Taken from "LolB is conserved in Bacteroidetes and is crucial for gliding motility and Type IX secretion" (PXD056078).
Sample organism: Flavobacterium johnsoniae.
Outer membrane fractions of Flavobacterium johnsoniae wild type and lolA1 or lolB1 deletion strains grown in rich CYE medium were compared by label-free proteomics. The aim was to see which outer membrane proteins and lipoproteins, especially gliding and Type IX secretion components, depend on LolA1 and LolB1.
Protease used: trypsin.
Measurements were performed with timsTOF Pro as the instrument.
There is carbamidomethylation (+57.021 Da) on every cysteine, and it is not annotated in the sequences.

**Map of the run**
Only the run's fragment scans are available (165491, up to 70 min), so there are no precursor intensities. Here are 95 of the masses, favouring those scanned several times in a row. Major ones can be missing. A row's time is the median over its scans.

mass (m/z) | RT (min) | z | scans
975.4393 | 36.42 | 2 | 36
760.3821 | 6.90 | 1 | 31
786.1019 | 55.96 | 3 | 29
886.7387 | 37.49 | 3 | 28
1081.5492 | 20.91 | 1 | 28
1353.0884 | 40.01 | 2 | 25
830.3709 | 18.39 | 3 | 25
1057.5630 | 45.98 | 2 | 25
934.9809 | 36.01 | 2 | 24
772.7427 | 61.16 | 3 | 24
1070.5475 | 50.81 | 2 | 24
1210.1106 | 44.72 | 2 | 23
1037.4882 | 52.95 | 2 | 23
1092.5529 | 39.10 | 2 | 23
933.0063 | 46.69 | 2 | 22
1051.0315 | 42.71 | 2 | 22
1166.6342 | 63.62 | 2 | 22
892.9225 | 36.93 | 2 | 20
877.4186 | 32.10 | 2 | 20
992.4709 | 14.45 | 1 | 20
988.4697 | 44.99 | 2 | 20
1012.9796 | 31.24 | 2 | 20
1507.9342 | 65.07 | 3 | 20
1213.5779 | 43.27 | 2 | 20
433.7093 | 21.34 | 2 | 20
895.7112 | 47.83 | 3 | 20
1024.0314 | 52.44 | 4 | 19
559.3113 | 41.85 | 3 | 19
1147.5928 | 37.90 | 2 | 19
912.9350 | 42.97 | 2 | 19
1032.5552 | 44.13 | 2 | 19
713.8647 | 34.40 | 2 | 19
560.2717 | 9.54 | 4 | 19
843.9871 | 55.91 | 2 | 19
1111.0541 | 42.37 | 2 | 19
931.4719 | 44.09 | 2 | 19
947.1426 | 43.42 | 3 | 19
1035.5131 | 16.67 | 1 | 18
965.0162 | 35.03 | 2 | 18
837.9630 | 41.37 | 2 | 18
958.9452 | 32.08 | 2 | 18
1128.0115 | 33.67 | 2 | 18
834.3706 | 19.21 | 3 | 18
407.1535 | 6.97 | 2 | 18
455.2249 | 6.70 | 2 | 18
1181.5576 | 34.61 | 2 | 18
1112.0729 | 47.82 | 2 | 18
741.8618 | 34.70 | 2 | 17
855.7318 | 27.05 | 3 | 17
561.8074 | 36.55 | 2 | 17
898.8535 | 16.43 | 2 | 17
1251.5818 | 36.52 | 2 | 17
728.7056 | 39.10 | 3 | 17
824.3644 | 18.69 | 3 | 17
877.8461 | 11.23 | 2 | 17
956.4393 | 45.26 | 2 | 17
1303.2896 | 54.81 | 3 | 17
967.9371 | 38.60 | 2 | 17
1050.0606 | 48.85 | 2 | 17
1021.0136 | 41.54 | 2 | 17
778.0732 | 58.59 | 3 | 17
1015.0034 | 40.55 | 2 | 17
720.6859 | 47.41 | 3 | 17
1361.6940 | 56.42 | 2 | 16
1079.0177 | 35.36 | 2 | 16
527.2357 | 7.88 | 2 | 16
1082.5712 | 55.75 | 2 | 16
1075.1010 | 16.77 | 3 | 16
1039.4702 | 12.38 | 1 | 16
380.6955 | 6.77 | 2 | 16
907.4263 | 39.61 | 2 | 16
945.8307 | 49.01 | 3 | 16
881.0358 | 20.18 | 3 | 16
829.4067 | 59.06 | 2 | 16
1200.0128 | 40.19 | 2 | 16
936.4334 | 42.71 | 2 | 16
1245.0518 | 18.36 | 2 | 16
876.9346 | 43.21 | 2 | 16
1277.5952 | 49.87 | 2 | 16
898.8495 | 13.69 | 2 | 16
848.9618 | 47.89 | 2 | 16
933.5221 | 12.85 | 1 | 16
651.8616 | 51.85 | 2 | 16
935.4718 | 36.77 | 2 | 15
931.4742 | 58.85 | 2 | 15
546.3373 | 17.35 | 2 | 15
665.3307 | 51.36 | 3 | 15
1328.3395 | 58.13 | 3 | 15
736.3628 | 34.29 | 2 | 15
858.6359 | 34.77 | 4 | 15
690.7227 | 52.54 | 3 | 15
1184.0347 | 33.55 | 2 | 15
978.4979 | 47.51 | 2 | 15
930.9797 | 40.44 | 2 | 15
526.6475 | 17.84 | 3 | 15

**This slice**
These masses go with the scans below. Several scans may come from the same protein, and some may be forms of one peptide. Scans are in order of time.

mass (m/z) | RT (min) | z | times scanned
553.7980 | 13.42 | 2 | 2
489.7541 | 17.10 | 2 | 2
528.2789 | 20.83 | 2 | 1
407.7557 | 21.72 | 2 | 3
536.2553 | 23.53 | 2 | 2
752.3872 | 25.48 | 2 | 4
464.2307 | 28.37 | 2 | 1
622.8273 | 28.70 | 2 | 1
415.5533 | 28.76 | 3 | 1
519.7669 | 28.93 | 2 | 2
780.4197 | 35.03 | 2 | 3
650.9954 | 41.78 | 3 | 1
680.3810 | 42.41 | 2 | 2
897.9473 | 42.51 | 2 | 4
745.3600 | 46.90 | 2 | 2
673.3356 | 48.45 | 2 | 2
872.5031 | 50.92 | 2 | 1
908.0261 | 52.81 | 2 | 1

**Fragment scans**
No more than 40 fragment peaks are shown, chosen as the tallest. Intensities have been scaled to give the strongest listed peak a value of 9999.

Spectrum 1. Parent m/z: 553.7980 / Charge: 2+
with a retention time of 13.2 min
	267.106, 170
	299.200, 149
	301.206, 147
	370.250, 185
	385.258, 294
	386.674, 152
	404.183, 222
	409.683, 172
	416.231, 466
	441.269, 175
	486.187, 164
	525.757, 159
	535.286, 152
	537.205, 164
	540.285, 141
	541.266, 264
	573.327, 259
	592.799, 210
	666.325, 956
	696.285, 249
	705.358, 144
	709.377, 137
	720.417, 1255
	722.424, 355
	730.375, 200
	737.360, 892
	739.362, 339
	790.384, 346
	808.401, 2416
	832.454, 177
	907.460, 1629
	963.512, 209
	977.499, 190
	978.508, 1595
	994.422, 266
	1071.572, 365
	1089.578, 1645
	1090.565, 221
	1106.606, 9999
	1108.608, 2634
Matched peaks: 370.250 (b(4)), 535.286 (y(5)), 666.325 (y(6)), 737.360 (y(7)), 790.384 (y(8)-18), 808.401 (y(8)), 907.460 (y(9)), 978.508 (y(10)), 1106.606 (precursor)
Interpretation: KAVAAMSSVSR, good, 90%

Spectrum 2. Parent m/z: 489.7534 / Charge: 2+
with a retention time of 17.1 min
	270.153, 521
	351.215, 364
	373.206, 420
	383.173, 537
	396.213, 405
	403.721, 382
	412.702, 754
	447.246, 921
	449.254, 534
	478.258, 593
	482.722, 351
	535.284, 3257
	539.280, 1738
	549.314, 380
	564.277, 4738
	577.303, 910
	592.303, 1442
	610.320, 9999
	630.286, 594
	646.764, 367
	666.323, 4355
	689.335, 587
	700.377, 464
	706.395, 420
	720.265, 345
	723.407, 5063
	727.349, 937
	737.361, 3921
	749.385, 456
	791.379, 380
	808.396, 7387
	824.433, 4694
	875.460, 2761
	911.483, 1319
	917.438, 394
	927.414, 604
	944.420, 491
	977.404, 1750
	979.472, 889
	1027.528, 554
Compared with scan 1, this peptide measures about 128.09 Da lighter. The peaks in common include scan 1's y(5), y(6), y(7) and y(8).
Matched peaks: 535.284 (y(5)), 666.323 (y(6)), 737.361 (y(7)), 791.379 (y(8)-17), 808.396 (y(8))
Interpretation: AVAAMSSVSR, good, 90%

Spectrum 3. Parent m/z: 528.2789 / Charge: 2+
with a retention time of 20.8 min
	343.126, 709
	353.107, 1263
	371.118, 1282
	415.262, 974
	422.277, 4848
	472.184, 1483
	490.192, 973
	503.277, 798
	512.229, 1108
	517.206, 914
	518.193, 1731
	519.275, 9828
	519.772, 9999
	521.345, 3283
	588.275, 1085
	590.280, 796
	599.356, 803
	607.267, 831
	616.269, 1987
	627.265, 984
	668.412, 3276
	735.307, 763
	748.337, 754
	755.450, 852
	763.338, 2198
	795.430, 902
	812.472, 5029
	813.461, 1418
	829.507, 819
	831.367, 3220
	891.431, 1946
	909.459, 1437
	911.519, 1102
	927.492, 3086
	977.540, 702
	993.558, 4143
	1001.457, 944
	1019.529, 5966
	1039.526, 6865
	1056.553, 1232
Matched peaks: 371.118 (b(4)-17), 422.277 (y(3)), 517.206 (b(5)-18), 518.193 (b(5)-17), 519.275 (precursor-18(2+)), 519.772 (precursor-17(2+)), 521.345 (y(4)), 616.269 (b(6)-18), 668.412 (y(5)), 755.450 (y(6)), 763.338 (b(7)-18), 795.430 (y(7)-17), 812.472 (y(7)), 891.431 (b(8)-18), 909.459 (b(8)), 927.492 (y(8))
Interpretation: QDGSFVFKK, firm, 99%

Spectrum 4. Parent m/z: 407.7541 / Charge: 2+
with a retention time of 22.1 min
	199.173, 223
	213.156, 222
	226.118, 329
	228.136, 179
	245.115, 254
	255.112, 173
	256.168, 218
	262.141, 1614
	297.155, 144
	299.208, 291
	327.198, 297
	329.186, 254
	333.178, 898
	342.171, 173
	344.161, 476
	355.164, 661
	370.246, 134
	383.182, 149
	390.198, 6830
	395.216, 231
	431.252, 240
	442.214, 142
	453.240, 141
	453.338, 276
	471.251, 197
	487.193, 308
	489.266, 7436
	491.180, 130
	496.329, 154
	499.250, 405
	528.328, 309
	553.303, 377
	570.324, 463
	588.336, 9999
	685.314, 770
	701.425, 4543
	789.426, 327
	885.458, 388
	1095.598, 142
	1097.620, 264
Matched peaks: 228.136 (VGA internal), 245.115 (y(2)-17), 256.168 (VVG internal), 262.141 (y(2)), 333.178 (y(3)), 390.198 (y(4)), 471.251 (y(5)-18), 489.266 (y(5)), 570.324 (y(6)-18), 588.336 (y(6)), 701.425 (y(7))
Interpretation: IIVVGADK, firm, 99%

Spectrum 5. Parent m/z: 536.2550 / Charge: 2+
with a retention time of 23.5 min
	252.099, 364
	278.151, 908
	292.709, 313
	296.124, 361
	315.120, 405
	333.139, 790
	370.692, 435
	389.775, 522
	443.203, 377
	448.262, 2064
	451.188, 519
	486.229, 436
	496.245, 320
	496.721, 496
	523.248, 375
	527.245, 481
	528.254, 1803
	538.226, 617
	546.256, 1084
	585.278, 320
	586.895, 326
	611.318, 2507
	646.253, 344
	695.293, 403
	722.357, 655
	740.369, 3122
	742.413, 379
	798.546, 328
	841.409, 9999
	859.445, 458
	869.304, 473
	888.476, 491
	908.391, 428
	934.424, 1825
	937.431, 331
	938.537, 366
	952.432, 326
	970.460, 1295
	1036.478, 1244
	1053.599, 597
Matched peaks: 278.151 (y(2)), 370.692 (y(6)(2+)), 448.262 (y(4)), 451.188 (TEYG internal), 527.245 (precursor-18(2+)), 611.318 (y(5)), 722.357 (y(6)-18), 740.369 (y(6)), 841.409 (y(7)), 952.432 (y(8)-18), 970.460 (y(8))
Interpretation: TETEYGLMK, firm, 99%

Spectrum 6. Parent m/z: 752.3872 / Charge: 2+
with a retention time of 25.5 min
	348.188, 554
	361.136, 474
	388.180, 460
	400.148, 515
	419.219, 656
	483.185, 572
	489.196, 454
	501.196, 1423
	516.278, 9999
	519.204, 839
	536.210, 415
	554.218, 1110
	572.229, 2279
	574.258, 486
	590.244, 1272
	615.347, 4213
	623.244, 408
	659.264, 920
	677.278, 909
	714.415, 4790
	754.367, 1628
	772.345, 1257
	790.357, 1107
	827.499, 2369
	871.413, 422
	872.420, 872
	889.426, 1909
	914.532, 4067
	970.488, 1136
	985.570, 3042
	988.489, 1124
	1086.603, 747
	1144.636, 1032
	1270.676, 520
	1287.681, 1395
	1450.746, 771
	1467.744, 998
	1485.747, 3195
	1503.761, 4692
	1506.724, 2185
Matched peaks: 348.188 (y(4)), 361.136 (b(4)), 400.148 (b(5)-18), 501.196 (b(6)-18), 516.278 (y(6)), 519.204 (b(6)), 572.229 (b(7)-18), 590.244 (b(7)), 615.347 (y(7)), 659.264 (b(8)-18), 677.278 (b(8)), 714.415 (y(8)), 772.345 (b(9)-18), 790.357 (b(9)), 827.499 (y(9)), 871.413 (b(10)-18), 889.426 (b(10)), 914.532 (y(10)), 970.488 (b(11)-18), 985.570 (y(11)), 988.489 (b(11)), 1270.676 (y(15)-17), 1287.681 (y(15)), 1503.761 (precursor)
Interpretation: TDGSGTASLVVPAGGSK, firm, 99%

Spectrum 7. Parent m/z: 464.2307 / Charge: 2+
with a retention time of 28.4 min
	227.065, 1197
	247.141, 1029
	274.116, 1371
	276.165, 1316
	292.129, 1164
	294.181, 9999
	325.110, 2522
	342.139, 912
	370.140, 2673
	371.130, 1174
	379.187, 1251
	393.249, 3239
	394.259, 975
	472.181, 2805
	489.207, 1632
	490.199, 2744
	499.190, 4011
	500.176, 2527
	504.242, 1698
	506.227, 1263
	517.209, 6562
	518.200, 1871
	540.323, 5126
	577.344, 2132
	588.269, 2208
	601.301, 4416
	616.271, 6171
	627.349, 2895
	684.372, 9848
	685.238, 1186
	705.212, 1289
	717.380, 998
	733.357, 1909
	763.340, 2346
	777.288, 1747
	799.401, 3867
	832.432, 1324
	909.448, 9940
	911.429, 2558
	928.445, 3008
Relative to scan 3, the neutral mass is about 128.10 Da lighter. Moved by the same mass: scan 3's y(3) to 294.181 (y(2) here), y(4) to 393.249 (y(3) here), y(5) to 540.323 (y(4) here), y(6) to 627.349 (y(5) here), y(7) to 684.372 (y(6) here).
Matched peaks: 227.065 (b(2)-17), 274.116 (GSF-18 internal), 292.129 (GSF internal), 294.181 (y(2)), 370.140 (b(4)-18), 393.249 (y(3)), 517.209 (b(5)-18), 540.323 (y(4)), 616.271 (b(6)-18), 627.349 (y(5)), 684.372 (y(6)), 763.340 (b(7)-18), 799.401 (y(7))
Interpretation: QDGSFVFK, firm, 99%

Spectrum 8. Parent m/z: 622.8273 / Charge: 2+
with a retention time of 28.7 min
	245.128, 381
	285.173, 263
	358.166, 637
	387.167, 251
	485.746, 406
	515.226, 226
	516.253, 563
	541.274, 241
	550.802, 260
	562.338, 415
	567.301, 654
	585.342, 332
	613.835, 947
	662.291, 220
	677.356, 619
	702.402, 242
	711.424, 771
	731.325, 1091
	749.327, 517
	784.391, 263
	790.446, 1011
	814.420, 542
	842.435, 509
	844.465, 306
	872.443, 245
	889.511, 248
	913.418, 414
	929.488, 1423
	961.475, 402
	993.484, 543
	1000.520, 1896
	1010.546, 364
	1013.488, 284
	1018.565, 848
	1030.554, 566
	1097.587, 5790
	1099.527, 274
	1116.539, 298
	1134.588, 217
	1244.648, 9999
Matched peaks: 245.128 (b(2)), 387.167 (PASM internal), 515.226 (PASMQ internal), 662.291 (b(6)), 711.424 (y(6)), 731.325 (b(7)-18), 749.327 (b(7)), 929.488 (y(8)), 961.475 (b(9)), 1000.520 (y(9)), 1097.587 (y(10)), 1244.648 (precursor)
Interpretation: FPASMQSIVHK, firm, 99%

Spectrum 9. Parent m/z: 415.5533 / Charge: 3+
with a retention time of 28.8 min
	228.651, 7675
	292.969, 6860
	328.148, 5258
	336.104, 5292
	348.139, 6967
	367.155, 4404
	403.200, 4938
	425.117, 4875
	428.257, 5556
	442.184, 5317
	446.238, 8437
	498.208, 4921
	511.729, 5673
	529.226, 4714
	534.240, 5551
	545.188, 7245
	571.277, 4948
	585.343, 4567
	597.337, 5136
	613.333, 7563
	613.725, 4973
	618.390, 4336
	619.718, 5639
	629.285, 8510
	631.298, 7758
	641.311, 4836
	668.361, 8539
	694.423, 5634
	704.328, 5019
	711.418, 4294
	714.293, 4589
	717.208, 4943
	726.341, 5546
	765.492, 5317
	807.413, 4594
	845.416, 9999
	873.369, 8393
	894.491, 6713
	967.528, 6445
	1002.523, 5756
Matched peaks: 403.200 (b(4)), 534.240 (b(5)), 711.418 (y(6))
Interpretation: FPASMQSIVHK, tentative, 60%

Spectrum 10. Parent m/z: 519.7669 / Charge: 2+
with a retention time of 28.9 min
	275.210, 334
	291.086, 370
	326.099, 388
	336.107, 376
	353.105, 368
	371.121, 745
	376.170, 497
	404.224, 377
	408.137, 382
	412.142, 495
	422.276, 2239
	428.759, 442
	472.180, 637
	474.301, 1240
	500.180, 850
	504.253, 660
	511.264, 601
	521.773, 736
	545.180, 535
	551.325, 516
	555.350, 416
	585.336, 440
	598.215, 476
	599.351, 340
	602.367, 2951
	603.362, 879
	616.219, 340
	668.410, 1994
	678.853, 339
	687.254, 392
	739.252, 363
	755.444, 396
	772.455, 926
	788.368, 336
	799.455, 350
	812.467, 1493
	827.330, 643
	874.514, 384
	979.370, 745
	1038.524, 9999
Against scan 3, this peptide measures about 17.02 Da lighter. Shared peaks include that scan's y(3), y(5), y(6) and y(7).
Matched peaks: 275.210 (y(2)), 353.105 (b(4)-18), 371.121 (b(4)), 422.276 (y(3)), 500.180 (b(5)-18), 668.410 (y(5)), 755.444 (y(6)), 812.467 (y(7)), 1038.524 (precursor)
Interpretation: [Gln->pyro-Glu]-QDGSFVFKK, firm, 99%

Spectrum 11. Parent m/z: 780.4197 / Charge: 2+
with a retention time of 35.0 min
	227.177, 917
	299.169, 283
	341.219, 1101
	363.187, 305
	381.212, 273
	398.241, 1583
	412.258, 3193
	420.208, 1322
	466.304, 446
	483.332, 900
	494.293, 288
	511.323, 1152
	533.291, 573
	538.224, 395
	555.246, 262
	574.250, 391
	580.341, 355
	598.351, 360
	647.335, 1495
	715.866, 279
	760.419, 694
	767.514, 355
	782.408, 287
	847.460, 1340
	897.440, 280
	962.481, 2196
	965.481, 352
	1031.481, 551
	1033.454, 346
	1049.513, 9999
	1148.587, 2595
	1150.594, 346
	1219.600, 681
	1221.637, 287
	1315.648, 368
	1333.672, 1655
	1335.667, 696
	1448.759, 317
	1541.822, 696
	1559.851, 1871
Matched peaks: 227.177 (b(2)), 299.169 (INA internal), 341.219 (b(3)), 363.187 (y(3)), 398.241 (INAV internal), 412.258 (b(4)), 420.208 (y(4)), 483.332 (a(5)), 494.293 (b(5)-17), 511.323 (b(5)), 533.291 (y(5)), 580.341 (b(6)-18), 598.351 (b(6)), 647.335 (y(6)), 760.419 (y(7)), 782.408 (b(8)-18), 847.460 (y(8)), 962.481 (y(9)), 1031.481 (y(10)-18), 1049.513 (y(10)), 1148.587 (y(11)), 1219.600 (y(12)), 1315.648 (y(13)-18), 1333.672 (y(13))
Interpretation: IINAVSDSLNIGSEK, firm, 99%

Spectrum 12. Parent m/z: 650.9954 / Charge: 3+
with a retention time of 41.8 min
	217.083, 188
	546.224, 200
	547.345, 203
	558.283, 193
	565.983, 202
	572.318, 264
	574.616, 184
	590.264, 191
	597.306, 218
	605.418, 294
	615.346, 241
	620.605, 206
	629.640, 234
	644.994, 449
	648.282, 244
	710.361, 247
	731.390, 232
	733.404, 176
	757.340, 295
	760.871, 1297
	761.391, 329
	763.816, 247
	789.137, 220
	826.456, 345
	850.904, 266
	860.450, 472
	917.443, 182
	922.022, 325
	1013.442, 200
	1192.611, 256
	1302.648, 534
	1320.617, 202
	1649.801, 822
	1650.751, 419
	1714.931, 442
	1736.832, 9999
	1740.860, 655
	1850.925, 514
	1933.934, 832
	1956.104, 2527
Matched peaks: 644.994 (precursor-18(3+)), 710.361 (y(11)(2+)), 760.871 (y(12)(2+)), 860.450 (y(6)), 1302.648 (y(10)-18), 1320.617 (y(10)), 1649.801 (y(13)), 1736.832 (y(14))
Interpretation: TISETVETTEEWIEKR, good, 90%

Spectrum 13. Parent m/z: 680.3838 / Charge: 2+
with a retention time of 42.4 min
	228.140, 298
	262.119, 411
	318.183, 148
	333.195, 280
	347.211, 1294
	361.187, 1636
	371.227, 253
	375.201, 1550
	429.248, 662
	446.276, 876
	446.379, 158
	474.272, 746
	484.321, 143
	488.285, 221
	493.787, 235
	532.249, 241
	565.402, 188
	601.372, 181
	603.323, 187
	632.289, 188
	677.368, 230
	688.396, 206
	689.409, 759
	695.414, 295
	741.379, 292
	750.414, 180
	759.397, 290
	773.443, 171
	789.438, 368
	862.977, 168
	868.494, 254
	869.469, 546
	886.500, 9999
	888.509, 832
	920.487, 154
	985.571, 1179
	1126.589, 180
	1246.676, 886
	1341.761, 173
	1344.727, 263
Matched peaks: 262.119 (GGF internal), 361.187 (GGFV internal), 375.201 (b(4)), 446.276 (a(5)), 474.272 (b(5)), 488.285 (y(4)), 601.372 (y(5)), 688.396 (y(6)), 741.379 (b(8)-18), 759.397 (b(8)), 789.438 (y(7)), 868.494 (y(8)-18), 869.469 (y(8)-17), 886.500 (y(8)), 985.571 (b(10)), 1246.676 (y(12))
Interpretation: IGGFVPTSILNNK, firm, 99%

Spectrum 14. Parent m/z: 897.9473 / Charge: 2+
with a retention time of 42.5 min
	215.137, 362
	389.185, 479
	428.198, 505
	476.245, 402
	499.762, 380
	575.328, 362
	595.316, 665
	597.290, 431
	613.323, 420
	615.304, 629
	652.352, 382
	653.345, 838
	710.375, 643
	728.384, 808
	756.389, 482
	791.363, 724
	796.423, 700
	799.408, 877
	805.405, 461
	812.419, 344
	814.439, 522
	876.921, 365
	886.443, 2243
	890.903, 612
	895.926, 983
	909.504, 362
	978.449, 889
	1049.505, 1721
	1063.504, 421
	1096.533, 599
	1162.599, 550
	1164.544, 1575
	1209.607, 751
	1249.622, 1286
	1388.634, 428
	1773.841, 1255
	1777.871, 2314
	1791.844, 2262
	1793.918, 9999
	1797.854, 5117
Matched peaks: 215.137 (b(2)), 575.328 (y(4)), 613.323 (b(6)-18), 1164.544 (y(9)), 1388.634 (b(12)-18)
Interpretation: TISETVETTEEWIEK, tentative, 60%

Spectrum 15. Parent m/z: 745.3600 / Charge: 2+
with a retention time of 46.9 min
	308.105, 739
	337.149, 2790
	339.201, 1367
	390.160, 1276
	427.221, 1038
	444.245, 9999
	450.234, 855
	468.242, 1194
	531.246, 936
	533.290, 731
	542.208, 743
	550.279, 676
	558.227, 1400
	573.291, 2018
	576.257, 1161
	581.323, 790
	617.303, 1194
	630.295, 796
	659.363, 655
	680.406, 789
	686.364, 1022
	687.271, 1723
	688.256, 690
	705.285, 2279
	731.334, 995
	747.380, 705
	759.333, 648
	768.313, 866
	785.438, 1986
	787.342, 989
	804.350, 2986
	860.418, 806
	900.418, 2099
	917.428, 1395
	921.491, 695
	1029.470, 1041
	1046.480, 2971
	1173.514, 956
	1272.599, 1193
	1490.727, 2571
Matched peaks: 339.201 (PQL internal), 390.160 (b(4)), 427.221 (y(4)-17), 444.245 (y(4)), 468.242 (LEPQ internal), 558.227 (b(5)-18), 573.291 (y(5)), 686.364 (y(6)), 687.271 (b(6)-18), 688.256 (b(6)-17), 705.285 (b(6)), 785.438 (y(7)), 804.350 (b(7)), 900.418 (b(8)-17), 917.428 (b(8)), 1029.470 (b(9)-17), 1046.480 (b(9))
Interpretation: SSNTWEVLEPQLS, good, 90%

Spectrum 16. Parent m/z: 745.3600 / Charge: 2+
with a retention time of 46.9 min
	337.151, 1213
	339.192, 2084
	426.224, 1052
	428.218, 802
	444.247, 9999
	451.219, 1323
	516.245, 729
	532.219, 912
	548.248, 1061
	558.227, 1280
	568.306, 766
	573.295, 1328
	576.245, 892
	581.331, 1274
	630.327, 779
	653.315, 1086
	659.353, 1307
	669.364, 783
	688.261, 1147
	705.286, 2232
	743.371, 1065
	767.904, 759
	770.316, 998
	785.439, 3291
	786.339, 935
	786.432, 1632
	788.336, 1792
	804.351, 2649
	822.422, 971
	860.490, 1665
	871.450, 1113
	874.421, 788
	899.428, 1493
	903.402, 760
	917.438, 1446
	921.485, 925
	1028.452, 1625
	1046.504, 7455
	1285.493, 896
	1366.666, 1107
The same precursor as scan 15 and at about the same time. The peaks in common include scan 15's b(6), b(7), b(8), y(4), y(5) and y(7).
Matched peaks: 444.247 (y(4)), 516.245 (TWEV internal), 548.248 (a(5)), 558.227 (b(5)-18), 573.295 (y(5)), 576.245 (b(5)), 688.261 (b(6)-17), 705.286 (b(6)), 785.439 (y(7)), 786.339 (b(7)-18), 804.351 (b(7)), 899.428 (b(8)-18), 917.438 (b(8)), 1028.452 (b(9)-18), 1366.666 (b(12)-18)
Interpretation: SSNTWEVLEPQLS, good, 90%

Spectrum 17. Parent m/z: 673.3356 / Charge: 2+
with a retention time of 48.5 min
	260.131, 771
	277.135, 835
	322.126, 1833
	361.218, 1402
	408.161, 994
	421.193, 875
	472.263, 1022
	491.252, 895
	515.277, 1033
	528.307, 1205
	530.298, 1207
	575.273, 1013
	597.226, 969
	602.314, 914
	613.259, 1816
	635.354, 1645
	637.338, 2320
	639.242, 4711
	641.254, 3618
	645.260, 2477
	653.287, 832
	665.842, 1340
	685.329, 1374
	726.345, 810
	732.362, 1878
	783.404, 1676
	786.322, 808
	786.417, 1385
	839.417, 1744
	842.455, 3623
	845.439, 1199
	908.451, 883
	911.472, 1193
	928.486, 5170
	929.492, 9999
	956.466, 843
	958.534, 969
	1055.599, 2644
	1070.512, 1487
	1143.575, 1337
Matched peaks: 732.362 (y(6)), 845.439 (y(7)), 956.466 (b(9)), 1070.512 (b(10))
Interpretation: AVSENLNIDNEK, fair, 65%

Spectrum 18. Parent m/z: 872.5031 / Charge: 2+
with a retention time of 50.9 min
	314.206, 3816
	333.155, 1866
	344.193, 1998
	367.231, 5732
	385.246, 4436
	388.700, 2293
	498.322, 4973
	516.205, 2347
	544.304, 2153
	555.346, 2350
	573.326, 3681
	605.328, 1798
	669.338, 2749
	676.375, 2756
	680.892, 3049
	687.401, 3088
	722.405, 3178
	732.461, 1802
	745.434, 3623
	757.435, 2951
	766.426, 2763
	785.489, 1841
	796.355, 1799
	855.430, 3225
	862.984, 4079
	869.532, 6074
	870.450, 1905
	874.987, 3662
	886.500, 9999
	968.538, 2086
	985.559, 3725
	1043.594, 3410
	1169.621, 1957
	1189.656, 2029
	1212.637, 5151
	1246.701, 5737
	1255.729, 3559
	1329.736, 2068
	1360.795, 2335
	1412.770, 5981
Matched peaks: 314.206 (b(3)), 367.231 (b(4)-18), 385.246 (b(4)), 498.322 (b(5)), 555.346 (b(6)), 757.435 (y(15)-18(2+)), 766.426 (y(15)(2+)), 886.500 (y(8)), 968.538 (y(9)-17), 985.559 (y(9)), 1189.656 (y(11)), 1246.701 (y(12)), 1412.770 (y(14)-18)
Interpretation: VITAIGGFVPTSILNNK, good, 90%

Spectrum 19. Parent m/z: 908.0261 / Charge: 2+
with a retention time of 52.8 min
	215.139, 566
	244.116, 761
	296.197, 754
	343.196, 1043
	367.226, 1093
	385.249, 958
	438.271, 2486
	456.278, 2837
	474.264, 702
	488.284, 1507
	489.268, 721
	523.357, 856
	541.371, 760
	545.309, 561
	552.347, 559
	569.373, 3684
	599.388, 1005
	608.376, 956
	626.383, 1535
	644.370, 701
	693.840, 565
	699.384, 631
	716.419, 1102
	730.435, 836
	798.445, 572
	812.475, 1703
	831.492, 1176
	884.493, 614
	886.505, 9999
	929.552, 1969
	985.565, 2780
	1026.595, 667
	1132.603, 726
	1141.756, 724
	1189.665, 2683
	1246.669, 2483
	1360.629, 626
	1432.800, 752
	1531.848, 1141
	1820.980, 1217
Against scan 18, this peptide measures about 71.05 Da heavier. The peaks in common include scan 18's y(8), y(9) and y(11). Moved by the same mass: scan 18's b(3) to 385.249 (b(4) here), b(5) to 569.373 (b(6) here), b(6) to 626.383 (b(7) here).
Matched peaks: 215.139 (IT internal), 343.196 (TAIG internal), 385.249 (b(4)), 438.271 (b(5)-18), 456.278 (b(5)), 488.284 (y(4)), 541.371 (a(6)), 569.373 (b(6)), 608.376 (b(7)-18), 626.383 (b(7)), 812.475 (b(9)-18), 886.505 (y(8)), 929.552 (b(10)), 985.565 (y(9)), 1026.595 (b(11)), 1189.665 (y(11)), 1246.669 (y(12)), 1531.848 (y(15))
Interpretation: AVITAIGGFVPTSILNNK, firm, 99%

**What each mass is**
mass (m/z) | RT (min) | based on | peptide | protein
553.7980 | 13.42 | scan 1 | KAVAAMSSVSR | fabH
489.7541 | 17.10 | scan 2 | AVAAMSSVSR | fabH
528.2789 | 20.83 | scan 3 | QDGSFVFKK | fabH
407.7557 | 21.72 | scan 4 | IIVVGADK | fabH
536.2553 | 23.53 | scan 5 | TETEYGLMK | fabH
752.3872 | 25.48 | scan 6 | TDGSGTASLVVPAGGSK | fabH
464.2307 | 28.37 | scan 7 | QDGSFVFK | fabH
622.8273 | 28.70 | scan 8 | FPASMQSIVHK | fabH
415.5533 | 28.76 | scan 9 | FPASMQSIVHK (uncertain) | fabH, if the peptide is right
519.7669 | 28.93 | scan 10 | [Gln->pyro-Glu]-QDGSFVFKK | fabH
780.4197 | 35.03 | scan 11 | IINAVSDSLNIGSEK | fabH
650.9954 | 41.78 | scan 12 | TISETVETTEEWIEKR | fabH
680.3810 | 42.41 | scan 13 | IGGFVPTSILNNK | fabH
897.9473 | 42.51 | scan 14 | TISETVETTEEWIEK (uncertain) | fabH, if the peptide is right
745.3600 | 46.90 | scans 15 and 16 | SSNTWEVLEPQLS | fabH
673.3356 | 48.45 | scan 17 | AVSENLNIDNEK (uncertain) | a variant or close relative of fabH, if the peptide is right
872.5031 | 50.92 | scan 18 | VITAIGGFVPTSILNNK | fabH
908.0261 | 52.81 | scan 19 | AVITAIGGFVPTSILNNK | fabH

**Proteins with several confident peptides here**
- Scans 1, 2, 3, 4, 5, 6, 7, 8, 10, 11, 12, 13, 15, 16, 18 and 19: 14 peptides of Beta-ketoacyl-[acyl-carrier-protein] synthase III (fabH, A5FEX0). These scans cover residues 3-36, 133-140, 168-176, 181-208, 214-232, 257-271 and 336-348 of its 348 residues. Scans 9, 14 and 17 may belong here too.